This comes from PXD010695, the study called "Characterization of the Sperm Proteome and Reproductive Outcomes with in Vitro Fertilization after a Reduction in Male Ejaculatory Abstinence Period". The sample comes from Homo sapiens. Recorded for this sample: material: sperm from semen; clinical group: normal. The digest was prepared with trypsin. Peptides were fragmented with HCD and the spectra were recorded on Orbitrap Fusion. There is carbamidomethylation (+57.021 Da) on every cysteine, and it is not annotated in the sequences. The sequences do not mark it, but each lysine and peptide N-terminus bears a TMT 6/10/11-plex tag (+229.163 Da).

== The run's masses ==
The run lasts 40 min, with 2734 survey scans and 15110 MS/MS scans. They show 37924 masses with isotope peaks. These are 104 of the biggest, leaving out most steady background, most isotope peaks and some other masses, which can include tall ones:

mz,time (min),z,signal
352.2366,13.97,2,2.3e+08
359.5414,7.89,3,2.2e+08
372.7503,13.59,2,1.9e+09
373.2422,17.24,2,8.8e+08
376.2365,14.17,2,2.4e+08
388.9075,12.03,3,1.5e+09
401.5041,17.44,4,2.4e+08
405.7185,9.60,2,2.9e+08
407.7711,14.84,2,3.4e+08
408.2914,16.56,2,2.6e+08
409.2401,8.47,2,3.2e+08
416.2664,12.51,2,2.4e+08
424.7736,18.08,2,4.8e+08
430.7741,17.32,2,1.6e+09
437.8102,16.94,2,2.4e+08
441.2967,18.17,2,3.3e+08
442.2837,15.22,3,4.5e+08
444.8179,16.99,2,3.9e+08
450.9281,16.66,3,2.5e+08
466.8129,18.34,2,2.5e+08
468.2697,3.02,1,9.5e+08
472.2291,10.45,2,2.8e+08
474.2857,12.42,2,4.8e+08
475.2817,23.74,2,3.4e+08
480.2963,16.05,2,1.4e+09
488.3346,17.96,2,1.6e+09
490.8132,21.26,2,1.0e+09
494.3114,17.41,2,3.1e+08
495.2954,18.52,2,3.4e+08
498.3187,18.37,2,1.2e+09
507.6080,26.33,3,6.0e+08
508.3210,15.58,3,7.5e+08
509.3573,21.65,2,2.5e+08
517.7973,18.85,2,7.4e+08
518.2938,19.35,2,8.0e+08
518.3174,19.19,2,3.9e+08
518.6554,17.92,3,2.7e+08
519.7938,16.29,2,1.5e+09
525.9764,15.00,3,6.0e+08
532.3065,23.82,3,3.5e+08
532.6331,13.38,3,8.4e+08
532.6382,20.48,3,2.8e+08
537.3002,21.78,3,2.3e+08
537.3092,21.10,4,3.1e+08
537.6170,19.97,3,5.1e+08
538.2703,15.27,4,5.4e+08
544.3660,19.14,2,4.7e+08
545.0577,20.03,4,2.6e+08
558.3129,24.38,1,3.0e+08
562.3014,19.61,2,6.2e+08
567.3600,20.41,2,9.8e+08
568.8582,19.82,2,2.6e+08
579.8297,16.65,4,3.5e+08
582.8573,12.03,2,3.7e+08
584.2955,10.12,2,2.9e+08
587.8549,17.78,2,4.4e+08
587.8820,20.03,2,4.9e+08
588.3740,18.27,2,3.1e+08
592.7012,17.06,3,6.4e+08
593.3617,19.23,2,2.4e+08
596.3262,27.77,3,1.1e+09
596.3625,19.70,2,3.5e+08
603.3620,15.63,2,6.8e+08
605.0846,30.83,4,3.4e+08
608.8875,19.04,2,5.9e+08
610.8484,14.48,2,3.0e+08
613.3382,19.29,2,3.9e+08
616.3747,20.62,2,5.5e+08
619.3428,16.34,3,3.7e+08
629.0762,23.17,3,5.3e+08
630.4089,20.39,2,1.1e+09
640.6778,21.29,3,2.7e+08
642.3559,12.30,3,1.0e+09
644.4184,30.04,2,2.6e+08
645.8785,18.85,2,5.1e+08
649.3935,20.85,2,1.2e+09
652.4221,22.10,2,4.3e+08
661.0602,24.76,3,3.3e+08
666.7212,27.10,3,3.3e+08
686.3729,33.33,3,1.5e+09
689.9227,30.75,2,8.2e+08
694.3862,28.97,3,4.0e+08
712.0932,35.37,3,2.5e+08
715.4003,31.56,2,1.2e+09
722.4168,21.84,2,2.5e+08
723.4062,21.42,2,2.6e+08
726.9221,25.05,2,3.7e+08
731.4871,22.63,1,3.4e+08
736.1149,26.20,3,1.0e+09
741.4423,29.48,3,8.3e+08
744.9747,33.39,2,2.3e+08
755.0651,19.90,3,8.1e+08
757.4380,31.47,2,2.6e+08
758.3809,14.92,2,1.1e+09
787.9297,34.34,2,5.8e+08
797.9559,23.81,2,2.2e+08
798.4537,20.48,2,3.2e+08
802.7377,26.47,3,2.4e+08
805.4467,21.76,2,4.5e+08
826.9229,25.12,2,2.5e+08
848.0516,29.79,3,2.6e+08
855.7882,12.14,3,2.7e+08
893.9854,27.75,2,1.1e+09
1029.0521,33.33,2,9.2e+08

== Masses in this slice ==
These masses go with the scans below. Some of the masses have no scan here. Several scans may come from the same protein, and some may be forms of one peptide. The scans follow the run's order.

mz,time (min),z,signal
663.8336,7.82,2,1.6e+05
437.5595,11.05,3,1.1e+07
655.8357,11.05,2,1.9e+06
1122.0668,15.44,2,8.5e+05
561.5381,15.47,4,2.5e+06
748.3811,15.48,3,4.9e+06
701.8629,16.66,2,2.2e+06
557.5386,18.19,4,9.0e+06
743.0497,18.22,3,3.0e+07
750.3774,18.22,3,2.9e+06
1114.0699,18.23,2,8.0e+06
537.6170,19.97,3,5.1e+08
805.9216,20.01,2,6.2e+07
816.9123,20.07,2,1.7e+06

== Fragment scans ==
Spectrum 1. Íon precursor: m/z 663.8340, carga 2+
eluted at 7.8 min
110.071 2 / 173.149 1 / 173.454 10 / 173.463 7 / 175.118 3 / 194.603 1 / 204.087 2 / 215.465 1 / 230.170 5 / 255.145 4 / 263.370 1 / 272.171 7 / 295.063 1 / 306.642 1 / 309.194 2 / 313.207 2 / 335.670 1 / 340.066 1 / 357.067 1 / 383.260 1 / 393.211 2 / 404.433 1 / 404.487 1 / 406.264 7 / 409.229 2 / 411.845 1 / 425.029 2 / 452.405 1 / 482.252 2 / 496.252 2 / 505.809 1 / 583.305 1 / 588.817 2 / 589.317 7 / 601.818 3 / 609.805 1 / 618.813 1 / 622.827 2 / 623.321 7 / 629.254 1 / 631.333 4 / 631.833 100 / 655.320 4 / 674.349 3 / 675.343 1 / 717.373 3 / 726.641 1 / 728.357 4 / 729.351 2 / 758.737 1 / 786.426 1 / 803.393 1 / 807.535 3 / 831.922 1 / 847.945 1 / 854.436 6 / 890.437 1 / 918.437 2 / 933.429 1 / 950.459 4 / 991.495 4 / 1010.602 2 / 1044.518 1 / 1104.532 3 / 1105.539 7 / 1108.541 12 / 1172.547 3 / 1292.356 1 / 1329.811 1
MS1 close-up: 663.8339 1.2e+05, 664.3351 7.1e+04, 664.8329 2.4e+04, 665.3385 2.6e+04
Rank 1: M[Oxidation]FEQHHPR
How sure: highly likely, 90%
From: Testis-expressed protein 53 (TEX53, A0A1B0GU33)
What each peak is: {"110.071": "immonium H", "175.118": "y1", "230.170": "cleaved tag", "255.145": "y2-NH3", "272.171": "y2", "409.229": "y3", "589.317": "b3-CH4SO", "631.833": "prec-CH4SO++", "655.320": "prec-NH3++", "674.349": "y5", "717.373": "b4-CH4SO", "803.393": "y6", "854.436": "b5-CH4SO", "890.437": "a5", "918.437": "b5", "933.429": "y7-NH3", "950.459": "y7", "991.495": "b6-CH4SO"}

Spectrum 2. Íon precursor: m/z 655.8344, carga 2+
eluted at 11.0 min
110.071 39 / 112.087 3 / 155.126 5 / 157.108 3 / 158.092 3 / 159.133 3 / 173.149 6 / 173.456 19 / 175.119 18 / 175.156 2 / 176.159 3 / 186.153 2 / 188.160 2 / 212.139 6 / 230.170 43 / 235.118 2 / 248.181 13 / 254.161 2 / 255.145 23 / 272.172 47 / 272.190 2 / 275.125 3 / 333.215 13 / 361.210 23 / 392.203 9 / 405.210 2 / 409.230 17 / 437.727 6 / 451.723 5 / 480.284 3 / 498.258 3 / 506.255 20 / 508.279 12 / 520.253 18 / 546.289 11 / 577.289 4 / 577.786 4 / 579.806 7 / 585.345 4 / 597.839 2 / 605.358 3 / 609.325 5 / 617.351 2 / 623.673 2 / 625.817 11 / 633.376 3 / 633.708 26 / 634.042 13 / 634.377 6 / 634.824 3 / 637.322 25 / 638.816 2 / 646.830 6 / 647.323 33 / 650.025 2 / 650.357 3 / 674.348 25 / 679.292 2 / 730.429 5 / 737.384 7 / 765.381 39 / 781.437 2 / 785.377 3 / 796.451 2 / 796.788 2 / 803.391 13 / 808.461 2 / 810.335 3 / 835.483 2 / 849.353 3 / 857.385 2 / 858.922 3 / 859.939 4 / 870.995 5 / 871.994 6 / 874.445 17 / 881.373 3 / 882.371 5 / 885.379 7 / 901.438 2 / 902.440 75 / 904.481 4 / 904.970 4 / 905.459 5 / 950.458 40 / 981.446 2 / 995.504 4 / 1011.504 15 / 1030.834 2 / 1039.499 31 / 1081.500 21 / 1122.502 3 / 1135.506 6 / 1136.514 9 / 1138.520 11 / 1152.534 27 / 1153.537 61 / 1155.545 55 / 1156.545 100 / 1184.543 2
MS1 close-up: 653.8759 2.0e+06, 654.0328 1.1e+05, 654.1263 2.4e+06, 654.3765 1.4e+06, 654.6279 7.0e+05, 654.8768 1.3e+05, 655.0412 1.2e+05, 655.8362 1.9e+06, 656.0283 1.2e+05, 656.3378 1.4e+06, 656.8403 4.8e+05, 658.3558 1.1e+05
Relative to scan 1, this peptide measures about 16.00 Da lighter. Shared peaks include scan 1's y1, y2, y3, y5, y6 and y7. Shifted by that mass: that scan's b5 to 902.440.
Rank 1: MFEQHHPR
How sure: almost certain, 99%
From: Testis-expressed protein 53 (TEX53, A0A1B0GU33)
What each peak is: {"110.071": "immonium H", "112.087": "immonium R-NH3", "157.108": "y1-H2O", "158.092": "y1-NH3", "175.119": "y1", "230.170": "cleaved tag", "235.118": "int. HP", "254.161": "y2-H2O", "255.145": "y2-NH3", "272.172": "y2", "275.125": "int. HH", "333.215": "a1", "361.210": "b1", "392.203": "y3-NH3", "409.230": "y3", "451.723": "b5++", "480.284": "a2", "508.279": "b2", "520.253": "b6++", "546.289": "y4", "609.325": "a3", "637.322": "b3", "646.830": "prec-H2O++", "647.323": "prec-NH3++", "674.348": "y5", "737.384": "a4", "765.381": "b4", "785.377": "y6-H2O", "803.391": "y6", "874.445": "a5", "902.440": "b5", "950.458": "y7", "1011.504": "a6", "1039.499": "b6"}

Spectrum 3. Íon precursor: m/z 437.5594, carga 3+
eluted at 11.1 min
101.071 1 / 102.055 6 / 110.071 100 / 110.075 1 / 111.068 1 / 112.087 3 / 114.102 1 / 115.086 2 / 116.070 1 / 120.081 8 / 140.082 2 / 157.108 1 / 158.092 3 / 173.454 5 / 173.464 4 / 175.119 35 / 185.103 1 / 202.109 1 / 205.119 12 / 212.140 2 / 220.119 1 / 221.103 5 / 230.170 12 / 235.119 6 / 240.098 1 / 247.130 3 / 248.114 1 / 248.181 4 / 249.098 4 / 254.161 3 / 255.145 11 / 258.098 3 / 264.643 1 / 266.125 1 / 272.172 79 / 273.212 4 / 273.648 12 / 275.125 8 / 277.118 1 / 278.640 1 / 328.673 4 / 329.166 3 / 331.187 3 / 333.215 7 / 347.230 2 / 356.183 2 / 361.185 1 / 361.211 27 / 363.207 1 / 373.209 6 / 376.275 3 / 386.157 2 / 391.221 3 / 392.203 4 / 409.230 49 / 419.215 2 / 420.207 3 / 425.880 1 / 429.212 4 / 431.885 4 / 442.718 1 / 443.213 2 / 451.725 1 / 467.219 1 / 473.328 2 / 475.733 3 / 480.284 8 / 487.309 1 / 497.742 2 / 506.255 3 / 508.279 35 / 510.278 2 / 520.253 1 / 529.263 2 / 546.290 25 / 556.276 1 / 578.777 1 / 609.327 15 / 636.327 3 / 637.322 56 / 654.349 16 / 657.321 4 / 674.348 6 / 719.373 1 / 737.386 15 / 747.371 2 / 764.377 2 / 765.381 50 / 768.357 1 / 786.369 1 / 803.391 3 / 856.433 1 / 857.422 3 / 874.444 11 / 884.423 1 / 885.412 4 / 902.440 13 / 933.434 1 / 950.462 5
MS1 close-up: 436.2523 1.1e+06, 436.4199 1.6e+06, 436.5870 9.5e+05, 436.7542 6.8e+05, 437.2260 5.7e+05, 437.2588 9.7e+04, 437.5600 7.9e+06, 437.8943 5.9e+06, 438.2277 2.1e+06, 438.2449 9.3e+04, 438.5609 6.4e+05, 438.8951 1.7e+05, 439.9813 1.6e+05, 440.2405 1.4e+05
The same neutral mass as scan 2, in a different charge state and at about the same time. The peaks in common include scan 2's b6++, y1, y2, y3, y4, y5, y6 and y7.
Rank 1: MFEQHHPR
How sure: almost certain, 99%
From: Testis-expressed protein 53 (TEX53, A0A1B0GU33)
What each peak is: {"101.071": "immonium Q", "102.055": "immonium E", "110.071": "immonium H", "112.087": "immonium R-NH3", "120.081": "immonium F", "157.108": "y1-H2O", "158.092": "y1-NH3", "175.119": "y1", "205.119": "y3++", "230.170": "cleaved tag", "235.119": "int. HP", "247.130": "int. HH-CO", "254.161": "y2-H2O", "255.145": "y2-NH3", "266.125": "int. QH", "272.172": "y2", "273.648": "y4++", "275.125": "int. HH", "277.118": "int. FE", "329.166": "y5-NH3++", "333.215": "a1", "361.211": "b1", "391.221": "y3-H2O", "392.203": "y3-NH3", "409.230": "y3", "431.885": "prec-NH3+++", "442.718": "b5-H2O++", "443.213": "b5-NH3++", "451.725": "b5++", "467.219": "y7-NH3++", "475.733": "y7++", "480.284": "a2", "508.279": "b2", "520.253": "b6++", "529.263": "y4-NH3", "546.290": "y4", "609.327": "a3", "637.322": "b3", "657.321": "y5-NH3", "674.348": "y5", "737.386": "a4", "747.371": "b4-H2O", "765.381": "b4", "786.369": "y6-NH3", "803.391": "y6", "874.444": "a5", "884.423": "b5-H2O", "885.412": "b5-NH3", "902.440": "b5", "933.434": "y7-NH3", "950.462": "y7"}

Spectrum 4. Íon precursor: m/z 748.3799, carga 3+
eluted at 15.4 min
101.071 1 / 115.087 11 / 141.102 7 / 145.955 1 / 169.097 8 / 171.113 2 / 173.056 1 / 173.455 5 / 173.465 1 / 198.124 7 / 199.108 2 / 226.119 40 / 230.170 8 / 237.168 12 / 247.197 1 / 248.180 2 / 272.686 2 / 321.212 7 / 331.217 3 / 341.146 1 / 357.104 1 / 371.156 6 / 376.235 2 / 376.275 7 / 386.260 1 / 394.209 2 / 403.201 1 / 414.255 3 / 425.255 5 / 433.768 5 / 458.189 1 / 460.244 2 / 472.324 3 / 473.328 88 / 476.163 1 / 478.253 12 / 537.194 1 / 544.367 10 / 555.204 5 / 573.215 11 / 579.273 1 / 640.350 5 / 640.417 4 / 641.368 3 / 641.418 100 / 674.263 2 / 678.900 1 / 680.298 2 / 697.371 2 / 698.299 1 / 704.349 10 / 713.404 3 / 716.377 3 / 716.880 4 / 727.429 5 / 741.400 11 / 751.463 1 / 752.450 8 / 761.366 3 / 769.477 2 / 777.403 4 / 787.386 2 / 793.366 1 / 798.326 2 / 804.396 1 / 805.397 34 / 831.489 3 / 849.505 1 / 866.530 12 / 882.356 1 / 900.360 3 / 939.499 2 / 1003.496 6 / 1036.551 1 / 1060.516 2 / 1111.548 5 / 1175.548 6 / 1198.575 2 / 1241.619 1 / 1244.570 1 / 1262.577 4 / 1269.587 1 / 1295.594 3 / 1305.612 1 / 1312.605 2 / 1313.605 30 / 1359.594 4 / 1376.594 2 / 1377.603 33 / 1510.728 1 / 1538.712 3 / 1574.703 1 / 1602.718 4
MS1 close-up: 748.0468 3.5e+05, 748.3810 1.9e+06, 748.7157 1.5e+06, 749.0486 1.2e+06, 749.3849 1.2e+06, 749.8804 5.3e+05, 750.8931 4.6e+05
Rank 1: TM[Oxidation]PETPTGDSDPQPAPK
How sure: almost certain, 99%
From: Sperm protein associated with the nucleus on the X chromosome B1 (SPANXB1, Q9NS25)
What each peak is: {"101.071": "immonium Q", "141.102": "int. PA-CO", "169.097": "int. PA", "171.113": "int. TP-CO", "173.056": "int. GD", "198.124": "int. PQ-CO", "199.108": "int. TP", "226.119": "int. PQ", "230.170": "cleaved tag", "237.168": "y2++", "272.686": "y3++", "321.212": "y4++", "331.217": "b1", "341.146": "int. DPQ", "371.156": "int. PTGD", "376.275": "y1", "394.209": "int. PQPA", "414.255": "b2-CH4SO", "425.255": "y6-NH3++", "433.768": "y6++", "458.189": "int. PTGDS", "460.244": "b2-H2O", "473.328": "y2", "478.253": "b2", "544.367": "y3", "573.215": "int. PTGDSD", "640.350": "b4-CH4SO", "641.418": "y4", "704.349": "b4", "741.400": "b5-CH4SO", "752.450": "y5-NH3", "769.477": "y5", "777.403": "a5", "787.386": "b5-H2O", "805.397": "b5", "849.505": "y6-NH3", "866.530": "y6", "939.499": "b7-CH4SO", "1003.496": "b7", "1060.516": "b8", "1111.548": "b9-CH4SO", "1175.548": "b9", "1198.575": "b10-CH4SO", "1244.570": "b10-H2O", "1262.577": "b10", "1313.605": "b11-CH4SO", "1359.594": "b11-H2O", "1377.603": "b11", "1538.712": "b13-CH4SO", "1602.718": "b13"}

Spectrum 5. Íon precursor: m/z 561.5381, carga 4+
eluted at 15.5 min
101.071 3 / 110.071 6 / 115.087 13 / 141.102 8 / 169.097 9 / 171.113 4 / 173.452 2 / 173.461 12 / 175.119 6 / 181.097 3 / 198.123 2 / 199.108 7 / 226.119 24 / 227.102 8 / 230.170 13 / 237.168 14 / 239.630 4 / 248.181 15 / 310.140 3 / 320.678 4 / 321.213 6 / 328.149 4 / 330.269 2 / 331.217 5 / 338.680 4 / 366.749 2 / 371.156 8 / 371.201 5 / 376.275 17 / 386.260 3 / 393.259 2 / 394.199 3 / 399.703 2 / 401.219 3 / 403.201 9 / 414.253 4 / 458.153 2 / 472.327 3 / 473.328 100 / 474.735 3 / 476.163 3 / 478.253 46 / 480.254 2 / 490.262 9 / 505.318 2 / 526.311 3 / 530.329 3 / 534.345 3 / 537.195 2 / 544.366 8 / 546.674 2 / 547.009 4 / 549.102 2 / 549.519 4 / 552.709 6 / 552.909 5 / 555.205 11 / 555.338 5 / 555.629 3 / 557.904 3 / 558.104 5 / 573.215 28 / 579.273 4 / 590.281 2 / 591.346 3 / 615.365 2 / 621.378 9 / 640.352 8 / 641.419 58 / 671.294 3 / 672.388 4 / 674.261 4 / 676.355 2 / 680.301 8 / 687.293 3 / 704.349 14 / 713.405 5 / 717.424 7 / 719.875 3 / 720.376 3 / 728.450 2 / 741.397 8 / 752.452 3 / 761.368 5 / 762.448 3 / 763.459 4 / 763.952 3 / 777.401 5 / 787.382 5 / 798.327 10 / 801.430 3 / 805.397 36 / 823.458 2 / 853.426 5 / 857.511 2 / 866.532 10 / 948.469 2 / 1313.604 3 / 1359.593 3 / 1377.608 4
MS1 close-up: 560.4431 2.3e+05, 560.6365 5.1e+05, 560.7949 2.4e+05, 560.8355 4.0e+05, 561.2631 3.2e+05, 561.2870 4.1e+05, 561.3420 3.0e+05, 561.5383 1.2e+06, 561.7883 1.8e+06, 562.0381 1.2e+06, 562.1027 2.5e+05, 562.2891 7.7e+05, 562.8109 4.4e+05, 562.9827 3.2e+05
The same neutral mass as scan 4, in a different charge state and at about the same time. Shared peaks include scan 4's b11, y1, y2, y2++, y3, y4, y4++ and y6.
Rank 1: TM[Oxidation]PETPTGDSDPQPAPK
How sure: almost certain, 99%
From: Sperm protein associated with the nucleus on the X chromosome B1 (SPANXB1, Q9NS25)
What each peak is: {"101.071": "immonium Q", "141.102": "int. PA-CO", "169.097": "int. PA", "171.113": "int. TP-CO", "181.097": "int. TP-H2O", "198.123": "int. PQ-CO", "199.108": "int. TP", "226.119": "int. PQ", "227.102": "int. PE", "230.170": "cleaved tag", "237.168": "y2++", "310.140": "int. PET-H2O", "321.213": "y4++", "328.149": "int. PET", "331.217": "b1", "371.156": "int. PTGD", "376.275": "y1", "414.253": "b2-CH4SO", "473.328": "y2", "478.253": "b2", "544.366": "y3", "573.215": "int. PTGDSD", "640.352": "b4-CH4SO", "641.419": "y4", "676.355": "a4", "704.349": "b4", "719.875": "y12++", "720.376": "y12++ isotope", "741.397": "b5-CH4SO", "752.452": "y5-NH3", "777.401": "a5", "787.382": "b5-H2O", "805.397": "b5", "866.532": "y6", "1313.604": "b11-CH4SO", "1359.593": "b11-H2O", "1377.608": "b11"}

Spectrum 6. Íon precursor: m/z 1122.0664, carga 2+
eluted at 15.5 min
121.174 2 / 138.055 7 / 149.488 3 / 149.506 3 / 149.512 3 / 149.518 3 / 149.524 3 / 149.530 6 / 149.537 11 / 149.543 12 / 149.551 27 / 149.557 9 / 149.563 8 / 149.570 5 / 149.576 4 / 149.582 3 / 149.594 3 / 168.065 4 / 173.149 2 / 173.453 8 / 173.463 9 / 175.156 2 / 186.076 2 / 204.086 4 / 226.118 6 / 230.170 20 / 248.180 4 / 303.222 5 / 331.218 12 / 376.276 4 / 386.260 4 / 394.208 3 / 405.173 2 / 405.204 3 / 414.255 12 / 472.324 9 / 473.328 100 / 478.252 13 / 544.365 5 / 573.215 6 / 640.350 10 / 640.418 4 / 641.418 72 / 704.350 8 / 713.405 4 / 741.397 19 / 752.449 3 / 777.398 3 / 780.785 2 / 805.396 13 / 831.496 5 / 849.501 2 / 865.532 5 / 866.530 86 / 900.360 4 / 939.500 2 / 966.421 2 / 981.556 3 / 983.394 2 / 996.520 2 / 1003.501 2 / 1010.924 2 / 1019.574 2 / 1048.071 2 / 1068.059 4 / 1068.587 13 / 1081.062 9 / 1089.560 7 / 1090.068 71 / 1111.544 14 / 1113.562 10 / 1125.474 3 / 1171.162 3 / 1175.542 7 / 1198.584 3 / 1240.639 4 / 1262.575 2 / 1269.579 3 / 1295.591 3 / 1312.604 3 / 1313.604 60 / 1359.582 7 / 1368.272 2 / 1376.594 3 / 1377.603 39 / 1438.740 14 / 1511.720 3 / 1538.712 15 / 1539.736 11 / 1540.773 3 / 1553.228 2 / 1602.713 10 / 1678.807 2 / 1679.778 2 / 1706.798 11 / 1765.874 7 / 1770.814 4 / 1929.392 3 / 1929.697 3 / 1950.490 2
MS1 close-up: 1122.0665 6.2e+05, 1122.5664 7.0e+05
Same neutral mass as scan 4, in a different charge state and at about the same time. Recurring here: that scan's b10, b11, b13, y1, y2, y3, y4 and y6.
Rank 1: TM[Oxidation]PETPTGDSDPQPAPK
How sure: almost certain, 99%
From: Sperm protein associated with the nucleus on the X chromosome B1 (SPANXB1, Q9NS25)
What each peak is: {"226.118": "int. PQ", "230.170": "cleaved tag", "303.222": "a1", "331.218": "b1", "376.276": "y1", "394.208": "int. PQPA", "414.255": "b2-CH4SO", "473.328": "y2", "478.252": "b2", "544.365": "y3", "573.215": "int. PTGDSD", "640.350": "b4-CH4SO", "641.418": "y4", "704.350": "b4", "741.397": "b5-CH4SO", "752.449": "y5-NH3", "777.398": "a5", "805.396": "b5", "849.501": "y6-NH3", "866.530": "y6", "939.500": "b7-CH4SO", "981.556": "y7", "996.520": "b8-CH4SO", "1003.501": "b7", "1068.587": "y8", "1090.068": "prec-CH4SO++", "1111.544": "b9-CH4SO", "1113.562": "prec-NH3++", "1175.542": "b9", "1198.584": "b10-CH4SO", "1240.639": "y10", "1262.575": "b10", "1313.604": "b11-CH4SO", "1359.582": "b11-H2O", "1377.603": "b11", "1438.740": "y12", "1538.712": "b13-CH4SO", "1602.713": "b13", "1706.798": "b15-CH4SO", "1765.874": "y15", "1770.814": "b15"}

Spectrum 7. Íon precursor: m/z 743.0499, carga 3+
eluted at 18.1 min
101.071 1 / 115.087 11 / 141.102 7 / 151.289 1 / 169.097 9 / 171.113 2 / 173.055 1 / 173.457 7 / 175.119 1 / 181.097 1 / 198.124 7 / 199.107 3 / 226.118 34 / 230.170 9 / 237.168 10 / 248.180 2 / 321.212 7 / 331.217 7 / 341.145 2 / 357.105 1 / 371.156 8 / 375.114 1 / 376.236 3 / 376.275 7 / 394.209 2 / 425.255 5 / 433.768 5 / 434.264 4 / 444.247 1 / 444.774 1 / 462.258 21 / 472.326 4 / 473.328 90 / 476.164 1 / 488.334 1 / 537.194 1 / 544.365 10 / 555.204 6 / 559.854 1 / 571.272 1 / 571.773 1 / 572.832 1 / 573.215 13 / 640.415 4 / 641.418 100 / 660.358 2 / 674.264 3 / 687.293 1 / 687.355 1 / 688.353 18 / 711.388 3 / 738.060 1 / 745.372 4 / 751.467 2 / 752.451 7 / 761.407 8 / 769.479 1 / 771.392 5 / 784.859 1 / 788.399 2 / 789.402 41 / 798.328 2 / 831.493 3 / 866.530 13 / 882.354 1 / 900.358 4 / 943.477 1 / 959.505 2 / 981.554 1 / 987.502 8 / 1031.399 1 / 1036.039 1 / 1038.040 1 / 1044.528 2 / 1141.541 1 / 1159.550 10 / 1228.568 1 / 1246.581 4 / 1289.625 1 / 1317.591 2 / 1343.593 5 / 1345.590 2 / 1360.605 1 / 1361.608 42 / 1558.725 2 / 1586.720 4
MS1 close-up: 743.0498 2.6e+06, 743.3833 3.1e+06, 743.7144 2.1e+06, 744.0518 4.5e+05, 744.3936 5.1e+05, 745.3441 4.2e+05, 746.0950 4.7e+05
Relative to scan 4, this peptide measures about 15.99 Da lighter. The peaks in common include scan 4's y2, y2++, y3, y4, y4++, y5, y6 and y6++. Shifted by that mass: scan 4's b2 to 462.258, b4 to 688.353, b5 to 789.402, b7 to 987.502, b8 to 1044.528.
Rank 1: TMPETPTGDSDPQPAPK
How sure: almost certain, 99%
From: Sperm protein associated with the nucleus on the X chromosome B1 (SPANXB1, Q9NS25)
What each peak is: {"101.071": "immonium Q", "141.102": "int. PA-CO", "169.097": "int. PA", "171.113": "int. TP-CO", "173.055": "int. GD", "181.097": "int. TP-H2O", "198.124": "int. PQ-CO", "199.107": "int. TP", "226.118": "int. PQ", "230.170": "cleaved tag", "237.168": "y2++", "321.212": "y4++", "331.217": "b1", "341.145": "int. DPQ", "371.156": "int. PTGD", "375.114": "int. GDSD", "376.275": "y1", "394.209": "int. PQPA", "425.255": "y6-NH3++", "433.768": "y6++", "434.264": "a2", "444.247": "b2-H2O", "462.258": "b2", "473.328": "y2", "544.365": "y3", "573.215": "int. PTGDSD", "641.418": "y4", "660.358": "a4", "688.353": "b4", "752.451": "y5-NH3", "761.407": "a5", "769.479": "y5", "771.392": "b5-H2O", "789.402": "b5", "866.530": "y6", "959.505": "a7", "981.554": "y7", "987.502": "b7", "1044.528": "b8", "1141.541": "b9-H2O", "1159.550": "b9", "1228.568": "b10-H2O", "1246.581": "b10", "1343.593": "b11-H2O", "1361.608": "b11", "1558.725": "a13", "1586.720": "b13"}

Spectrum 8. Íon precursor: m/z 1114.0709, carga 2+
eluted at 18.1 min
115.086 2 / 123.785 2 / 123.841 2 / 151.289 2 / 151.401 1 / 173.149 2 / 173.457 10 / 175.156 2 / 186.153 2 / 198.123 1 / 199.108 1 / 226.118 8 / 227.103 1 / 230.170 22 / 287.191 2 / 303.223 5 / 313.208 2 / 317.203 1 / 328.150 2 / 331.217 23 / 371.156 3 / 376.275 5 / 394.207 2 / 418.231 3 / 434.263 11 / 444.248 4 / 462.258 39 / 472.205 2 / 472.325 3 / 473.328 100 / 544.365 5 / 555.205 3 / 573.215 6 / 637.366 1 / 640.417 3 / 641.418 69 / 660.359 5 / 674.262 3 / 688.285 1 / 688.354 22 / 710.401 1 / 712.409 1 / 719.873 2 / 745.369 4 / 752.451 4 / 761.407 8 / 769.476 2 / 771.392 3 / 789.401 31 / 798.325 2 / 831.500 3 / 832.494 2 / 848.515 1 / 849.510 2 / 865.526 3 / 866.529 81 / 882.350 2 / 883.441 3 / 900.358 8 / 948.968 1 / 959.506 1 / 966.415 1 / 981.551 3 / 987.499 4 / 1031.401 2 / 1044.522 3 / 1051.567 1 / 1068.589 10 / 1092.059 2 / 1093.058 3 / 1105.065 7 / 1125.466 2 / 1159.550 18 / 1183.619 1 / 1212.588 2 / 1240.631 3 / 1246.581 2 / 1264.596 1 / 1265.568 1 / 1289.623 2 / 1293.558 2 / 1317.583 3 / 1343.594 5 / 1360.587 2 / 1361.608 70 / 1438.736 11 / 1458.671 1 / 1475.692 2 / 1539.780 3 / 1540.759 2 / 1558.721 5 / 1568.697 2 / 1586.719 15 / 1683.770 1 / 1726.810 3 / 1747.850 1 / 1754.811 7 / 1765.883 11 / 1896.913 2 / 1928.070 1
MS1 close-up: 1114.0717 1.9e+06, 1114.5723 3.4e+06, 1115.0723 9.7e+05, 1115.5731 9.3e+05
The same neutral mass as scan 7, at another charge and at about the same time. The peaks in common include scan 7's b13, y1, y2, y3, y4, y5, y6 and y7.
Rank 1: TMPETPTGDSDPQPAPK
How sure: almost certain, 99%
From: Sperm protein associated with the nucleus on the X chromosome B1 (SPANXB1, Q9NS25)
What each peak is: {"198.123": "int. PQ-CO", "199.108": "int. TP", "226.118": "int. PQ", "227.103": "int. PE", "230.170": "cleaved tag", "303.223": "a1", "328.150": "int. PET", "331.217": "b1", "371.156": "int. PTGD", "376.275": "y1", "394.207": "int. PQPA", "434.263": "a2", "444.248": "b2-H2O", "462.258": "b2", "473.328": "y2", "544.365": "y3", "573.215": "int. PTGDSD", "641.418": "y4", "660.359": "a4", "688.354": "b4", "719.873": "y12++", "752.451": "y5-NH3", "761.407": "a5", "769.476": "y5", "771.392": "b5-H2O", "789.401": "b5", "849.510": "y6-NH3", "866.529": "y6", "883.441": "y15++", "948.968": "y16++", "959.506": "a7", "981.551": "y7", "987.499": "b7", "1044.522": "b8", "1051.567": "y8-NH3", "1068.589": "y8", "1105.065": "prec-H2O++", "1159.550": "b9", "1183.619": "y9", "1240.631": "y10", "1246.581": "b10", "1343.594": "b11-H2O", "1361.608": "b11", "1438.736": "y12", "1458.671": "b12", "1539.780": "y13", "1558.721": "a13", "1568.697": "b13-H2O", "1586.719": "b13", "1683.770": "b14", "1726.810": "a15", "1754.811": "b15", "1765.883": "y15", "1896.913": "y16"}

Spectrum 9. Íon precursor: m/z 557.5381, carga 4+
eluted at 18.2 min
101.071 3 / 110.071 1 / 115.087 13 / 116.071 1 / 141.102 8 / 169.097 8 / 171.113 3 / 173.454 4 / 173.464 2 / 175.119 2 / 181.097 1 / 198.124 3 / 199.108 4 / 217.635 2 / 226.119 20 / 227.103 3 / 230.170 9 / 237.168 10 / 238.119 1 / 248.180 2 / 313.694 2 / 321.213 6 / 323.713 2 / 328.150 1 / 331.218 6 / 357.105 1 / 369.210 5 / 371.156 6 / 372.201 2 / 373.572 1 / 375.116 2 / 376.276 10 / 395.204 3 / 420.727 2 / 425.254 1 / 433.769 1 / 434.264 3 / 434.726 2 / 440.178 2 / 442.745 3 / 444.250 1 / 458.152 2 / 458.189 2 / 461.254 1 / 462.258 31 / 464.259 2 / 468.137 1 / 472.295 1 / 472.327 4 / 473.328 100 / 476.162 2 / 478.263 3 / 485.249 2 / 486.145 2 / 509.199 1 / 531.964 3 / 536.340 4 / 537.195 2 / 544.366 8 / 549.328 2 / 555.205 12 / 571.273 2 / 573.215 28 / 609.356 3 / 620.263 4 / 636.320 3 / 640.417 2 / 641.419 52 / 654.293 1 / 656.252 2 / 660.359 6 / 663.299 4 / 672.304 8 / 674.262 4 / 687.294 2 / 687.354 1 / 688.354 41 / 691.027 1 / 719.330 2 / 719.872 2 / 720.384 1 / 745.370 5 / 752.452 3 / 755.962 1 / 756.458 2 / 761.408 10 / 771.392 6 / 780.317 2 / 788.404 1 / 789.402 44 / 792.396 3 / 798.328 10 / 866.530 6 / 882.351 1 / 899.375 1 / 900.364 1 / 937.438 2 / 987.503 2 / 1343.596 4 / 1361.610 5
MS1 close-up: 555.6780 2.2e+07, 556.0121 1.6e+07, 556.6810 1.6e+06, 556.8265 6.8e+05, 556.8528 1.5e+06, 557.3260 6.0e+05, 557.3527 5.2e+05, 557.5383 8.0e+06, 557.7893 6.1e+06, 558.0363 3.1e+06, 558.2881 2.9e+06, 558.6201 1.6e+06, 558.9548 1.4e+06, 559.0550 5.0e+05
Same neutral mass as scan 8, in a different charge state and at about the same time. Recurring here: scan 8's b7, b11, y1, y2, y3, y4, y6 and y12++.
Rank 1: TMPETPTGDSDPQPAPK
How sure: almost certain, 99%
From: Sperm protein associated with the nucleus on the X chromosome B1 (SPANXB1, Q9NS25)
What each peak is: {"101.071": "immonium Q", "141.102": "int. PA-CO", "169.097": "int. PA", "171.113": "int. TP-CO", "181.097": "int. TP-H2O", "198.124": "int. PQ-CO", "199.108": "int. TP", "226.119": "int. PQ", "227.103": "int. PE", "230.170": "cleaved tag", "237.168": "y2++", "321.213": "y4++", "328.150": "int. PET", "331.218": "b1", "371.156": "int. PTGD", "375.116": "int. GDSD", "376.276": "y1", "425.254": "y6-NH3++", "433.769": "y6++", "434.264": "a2", "444.250": "b2-H2O", "458.189": "int. PTGDS", "462.258": "b2", "473.328": "y2", "544.366": "y3", "573.215": "int. PTGDSD", "641.419": "y4", "660.359": "a4", "688.354": "b4", "719.872": "y12++", "752.452": "y5-NH3", "761.408": "a5", "771.392": "b5-H2O", "789.402": "b5", "866.530": "y6", "987.503": "b7", "1343.596": "b11-H2O", "1361.610": "b11"}

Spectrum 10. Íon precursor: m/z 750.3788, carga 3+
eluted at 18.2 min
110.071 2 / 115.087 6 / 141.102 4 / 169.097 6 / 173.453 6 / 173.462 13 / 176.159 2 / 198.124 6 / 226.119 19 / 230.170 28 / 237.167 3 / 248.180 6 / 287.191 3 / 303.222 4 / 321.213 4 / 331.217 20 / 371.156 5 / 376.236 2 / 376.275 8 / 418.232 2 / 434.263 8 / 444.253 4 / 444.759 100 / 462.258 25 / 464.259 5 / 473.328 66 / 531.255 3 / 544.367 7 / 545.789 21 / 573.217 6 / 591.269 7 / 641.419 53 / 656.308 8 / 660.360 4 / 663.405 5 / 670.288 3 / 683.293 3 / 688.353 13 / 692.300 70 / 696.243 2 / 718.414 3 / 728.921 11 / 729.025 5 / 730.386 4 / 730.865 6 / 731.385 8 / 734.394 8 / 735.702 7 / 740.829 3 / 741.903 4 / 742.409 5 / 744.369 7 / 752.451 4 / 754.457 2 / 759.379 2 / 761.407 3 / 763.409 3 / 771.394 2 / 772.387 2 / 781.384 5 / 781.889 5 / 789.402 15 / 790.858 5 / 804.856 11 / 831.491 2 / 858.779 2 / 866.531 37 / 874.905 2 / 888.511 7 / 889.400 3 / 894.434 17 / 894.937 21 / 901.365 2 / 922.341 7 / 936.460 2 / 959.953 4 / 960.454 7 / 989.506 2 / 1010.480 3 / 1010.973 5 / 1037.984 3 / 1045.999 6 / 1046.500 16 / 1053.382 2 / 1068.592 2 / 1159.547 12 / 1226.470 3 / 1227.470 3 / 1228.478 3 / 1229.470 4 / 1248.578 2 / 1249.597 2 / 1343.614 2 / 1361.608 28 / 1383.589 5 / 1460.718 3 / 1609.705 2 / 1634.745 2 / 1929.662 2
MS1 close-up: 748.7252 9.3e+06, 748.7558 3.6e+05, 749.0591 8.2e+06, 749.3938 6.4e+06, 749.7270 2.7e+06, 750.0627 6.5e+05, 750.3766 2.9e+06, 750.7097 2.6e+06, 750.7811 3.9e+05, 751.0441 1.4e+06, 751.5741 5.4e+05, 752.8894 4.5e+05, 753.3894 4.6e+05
Rank 1: none found

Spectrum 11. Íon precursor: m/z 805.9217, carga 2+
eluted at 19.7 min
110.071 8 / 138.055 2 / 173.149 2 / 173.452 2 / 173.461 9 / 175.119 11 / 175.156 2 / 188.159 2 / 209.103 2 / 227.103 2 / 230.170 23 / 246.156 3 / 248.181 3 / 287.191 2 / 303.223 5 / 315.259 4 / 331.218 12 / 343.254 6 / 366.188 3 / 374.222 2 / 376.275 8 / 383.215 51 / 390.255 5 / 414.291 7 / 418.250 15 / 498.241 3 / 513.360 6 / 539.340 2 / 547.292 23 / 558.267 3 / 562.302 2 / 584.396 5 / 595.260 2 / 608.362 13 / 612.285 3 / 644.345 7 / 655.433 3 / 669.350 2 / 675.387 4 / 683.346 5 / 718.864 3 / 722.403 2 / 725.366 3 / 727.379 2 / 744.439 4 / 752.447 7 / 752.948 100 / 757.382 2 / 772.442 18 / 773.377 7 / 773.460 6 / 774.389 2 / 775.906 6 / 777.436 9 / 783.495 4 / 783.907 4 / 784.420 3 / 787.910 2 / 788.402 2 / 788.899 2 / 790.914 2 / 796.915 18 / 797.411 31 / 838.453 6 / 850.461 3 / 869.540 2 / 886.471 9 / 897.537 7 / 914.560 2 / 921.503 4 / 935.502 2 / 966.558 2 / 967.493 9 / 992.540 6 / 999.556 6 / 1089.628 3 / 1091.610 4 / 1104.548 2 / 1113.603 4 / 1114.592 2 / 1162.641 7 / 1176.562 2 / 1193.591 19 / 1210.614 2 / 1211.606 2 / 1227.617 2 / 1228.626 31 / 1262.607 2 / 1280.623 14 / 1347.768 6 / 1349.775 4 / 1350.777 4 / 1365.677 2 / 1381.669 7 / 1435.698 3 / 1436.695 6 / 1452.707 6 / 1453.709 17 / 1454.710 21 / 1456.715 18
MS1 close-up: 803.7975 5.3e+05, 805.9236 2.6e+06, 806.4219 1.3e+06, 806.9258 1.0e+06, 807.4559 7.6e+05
Rank 1: TSPEELLNDHAR
How sure: almost certain, 99%
From: Sperm protein associated with the nucleus on the X chromosome B1 (SPANXB1, Q9NS25) (or a close relative)
What each peak is: {"110.071": "immonium H", "175.119": "y1", "209.103": "int. HA", "227.103": "int. PE", "230.170": "cleaved tag", "246.156": "y2", "303.223": "a1", "331.218": "b1", "366.188": "y3-NH3", "383.215": "y3", "390.255": "a2", "418.250": "b2", "498.241": "y4", "595.260": "y5-NH3", "612.285": "y5", "644.345": "b4", "683.346": "b10++", "718.864": "b11++", "725.366": "y6", "796.915": "prec-H2O++", "797.411": "prec-NH3++", "838.453": "y7", "886.471": "b6", "967.493": "y8", "999.556": "b7", "1113.603": "b8", "1176.562": "y10-NH3", "1193.591": "y10", "1210.614": "b9-H2O", "1211.606": "b9-NH3", "1228.626": "b9", "1262.607": "y11-H2O", "1280.623": "y11", "1365.677": "b10"}

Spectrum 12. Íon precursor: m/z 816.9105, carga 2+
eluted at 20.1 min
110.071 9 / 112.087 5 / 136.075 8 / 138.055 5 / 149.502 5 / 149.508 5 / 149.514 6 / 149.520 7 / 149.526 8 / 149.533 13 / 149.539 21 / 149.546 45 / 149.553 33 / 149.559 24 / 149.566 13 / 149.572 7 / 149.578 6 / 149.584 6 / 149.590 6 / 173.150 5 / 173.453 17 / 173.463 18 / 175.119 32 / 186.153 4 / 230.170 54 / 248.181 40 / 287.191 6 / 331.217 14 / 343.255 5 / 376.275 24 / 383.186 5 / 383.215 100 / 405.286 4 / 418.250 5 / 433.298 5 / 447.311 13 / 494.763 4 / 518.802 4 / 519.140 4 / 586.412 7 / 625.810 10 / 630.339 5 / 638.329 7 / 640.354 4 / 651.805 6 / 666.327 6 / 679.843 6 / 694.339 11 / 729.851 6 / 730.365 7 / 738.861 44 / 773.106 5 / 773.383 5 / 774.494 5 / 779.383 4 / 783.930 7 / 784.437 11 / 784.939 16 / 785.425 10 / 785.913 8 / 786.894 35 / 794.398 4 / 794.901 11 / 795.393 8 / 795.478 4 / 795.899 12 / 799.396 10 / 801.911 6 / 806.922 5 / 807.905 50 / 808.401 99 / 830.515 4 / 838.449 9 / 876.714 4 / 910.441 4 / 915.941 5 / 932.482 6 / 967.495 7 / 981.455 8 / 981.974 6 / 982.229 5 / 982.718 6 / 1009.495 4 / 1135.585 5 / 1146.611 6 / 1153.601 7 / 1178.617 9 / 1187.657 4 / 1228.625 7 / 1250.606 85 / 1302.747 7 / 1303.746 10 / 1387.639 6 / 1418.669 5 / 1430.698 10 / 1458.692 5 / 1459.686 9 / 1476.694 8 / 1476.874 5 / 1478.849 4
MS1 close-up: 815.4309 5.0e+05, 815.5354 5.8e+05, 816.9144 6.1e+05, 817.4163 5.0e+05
Against scan 11, the neutral mass is about 21.98 Da heavier. The peaks in common include that scan's b1, b2, y1, y3, y7 and y8. Moved by the same mass, divided by the ion's charge: scan 11's b4 to 666.327, b8 to 1135.585, b9 to 1250.606, b10++ to 694.339, b11++ to 729.851.
Rank 1: TSPEELLNDHAR, carrying a sodium ion in place of a proton (+21.982 Da) at an undetermined site
How sure: highly likely, 90%
From: Sperm protein associated with the nucleus on the X chromosome B1 (SPANXB1, Q9NS25) (or a close relative)
What each peak is: {"110.071": "immonium H", "112.087": "immonium R-NH3", "175.119": "y1", "230.170": "cleaved tag", "331.217": "b1", "383.215": "y3", "418.250": "b2", "638.329": "a4", "651.805": "y11++", "666.327": "b4", "694.339": "b10++", "729.851": "b11++", "807.905": "prec-H2O++", "808.401": "prec-NH3++", "838.449": "y7", "967.495": "y8", "1135.585": "b8", "1250.606": "b9", "1430.698": "a11", "1458.692": "b11", "1459.686": "b11 isotope"}

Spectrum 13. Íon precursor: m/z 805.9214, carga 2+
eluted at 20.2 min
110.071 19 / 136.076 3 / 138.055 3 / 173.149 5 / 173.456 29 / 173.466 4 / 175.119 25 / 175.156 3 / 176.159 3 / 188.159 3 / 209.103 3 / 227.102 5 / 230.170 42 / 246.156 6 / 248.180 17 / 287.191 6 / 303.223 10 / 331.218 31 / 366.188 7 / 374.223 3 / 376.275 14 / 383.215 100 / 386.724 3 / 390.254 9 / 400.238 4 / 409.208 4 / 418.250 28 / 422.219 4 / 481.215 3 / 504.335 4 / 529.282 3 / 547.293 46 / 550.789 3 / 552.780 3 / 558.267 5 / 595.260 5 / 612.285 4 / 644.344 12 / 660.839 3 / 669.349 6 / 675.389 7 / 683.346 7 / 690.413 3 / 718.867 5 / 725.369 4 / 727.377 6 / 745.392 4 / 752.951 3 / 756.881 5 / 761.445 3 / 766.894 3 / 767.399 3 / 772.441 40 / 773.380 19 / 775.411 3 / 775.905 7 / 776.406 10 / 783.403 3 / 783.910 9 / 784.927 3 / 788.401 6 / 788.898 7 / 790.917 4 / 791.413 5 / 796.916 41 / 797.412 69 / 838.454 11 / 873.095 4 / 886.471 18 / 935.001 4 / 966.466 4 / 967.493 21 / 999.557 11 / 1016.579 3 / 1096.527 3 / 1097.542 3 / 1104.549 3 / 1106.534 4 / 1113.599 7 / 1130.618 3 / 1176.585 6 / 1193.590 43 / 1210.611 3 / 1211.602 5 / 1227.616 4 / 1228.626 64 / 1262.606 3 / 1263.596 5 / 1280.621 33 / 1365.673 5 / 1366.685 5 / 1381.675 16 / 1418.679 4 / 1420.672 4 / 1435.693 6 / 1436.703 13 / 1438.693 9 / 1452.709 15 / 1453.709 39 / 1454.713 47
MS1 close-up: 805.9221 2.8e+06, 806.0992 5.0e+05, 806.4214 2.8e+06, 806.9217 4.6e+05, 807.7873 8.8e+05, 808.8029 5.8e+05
The same precursor as scan 11. The peaks in common include scan 11's y2, y3, y5, y6, y7, y8, y10 and y11.
Rank 1: TSPEELLNDHAR
How sure: almost certain, 99%
From: Sperm protein associated with the nucleus on the X chromosome B1 (SPANXB1, Q9NS25) (or a close relative)
What each peak is: {"110.071": "immonium H", "175.119": "y1", "209.103": "int. HA", "227.102": "int. PE", "230.170": "cleaved tag", "246.156": "y2", "303.223": "a1", "331.218": "b1", "366.188": "y3-NH3", "383.215": "y3", "390.254": "a2", "400.238": "b2-H2O", "418.250": "b2", "481.215": "y4-NH3", "595.260": "y5-NH3", "612.285": "y5", "644.344": "b4", "683.346": "b10++", "718.867": "b11++", "725.369": "y6", "745.392": "a5", "773.380": "b5", "796.916": "prec-H2O++", "797.412": "prec-NH3++", "838.454": "y7", "886.471": "b6", "967.493": "y8", "999.557": "b7", "1096.527": "y9", "1113.599": "b8", "1193.590": "y10", "1210.611": "b9-H2O", "1211.602": "b9-NH3", "1228.626": "b9", "1262.606": "y11-H2O", "1263.596": "y11-NH3", "1280.621": "y11", "1365.673": "b10", "1366.685": "b10 isotope"}

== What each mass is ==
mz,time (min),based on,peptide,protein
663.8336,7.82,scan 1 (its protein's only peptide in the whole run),M[Oxidation]FEQHHPR,TEX53 (rests on one peptide)
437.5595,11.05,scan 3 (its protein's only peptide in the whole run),MFEQHHPR,TEX53 (rests on one peptide)
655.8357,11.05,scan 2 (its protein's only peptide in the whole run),MFEQHHPR,TEX53 (rests on one peptide)
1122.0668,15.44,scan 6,TM[Oxidation]PETPTGDSDPQPAPK,SPANXB1
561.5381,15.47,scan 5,TM[Oxidation]PETPTGDSDPQPAPK,SPANXB1
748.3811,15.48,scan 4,TM[Oxidation]PETPTGDSDPQPAPK,SPANXB1
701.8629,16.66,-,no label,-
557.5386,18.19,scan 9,TMPETPTGDSDPQPAPK,SPANXB1
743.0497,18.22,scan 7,TMPETPTGDSDPQPAPK,SPANXB1
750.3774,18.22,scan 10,no label,-
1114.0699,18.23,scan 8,TMPETPTGDSDPQPAPK,SPANXB1
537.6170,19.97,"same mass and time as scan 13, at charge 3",TSPEELLNDHAR,SPANXB1 (or a close relative)
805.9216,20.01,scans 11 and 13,TSPEELLNDHAR,SPANXB1 (or a close relative)
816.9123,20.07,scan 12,"TSPEELLNDHAR, carrying a sodium ion in place of a proton (+21.982 Da) at an undetermined site",SPANXB1 (or a close relative)

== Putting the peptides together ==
- Scans 4, 5, 6, 7, 8, 9, 11, 12 and 13: 2 peptides of Sperm protein associated with the nucleus on the X chromosome B1 (SPANXB1, Q9NS25). These scans cover residues 30-46 and 68-79 of its 103 residues. 1 of the peptides could also come from a close relative.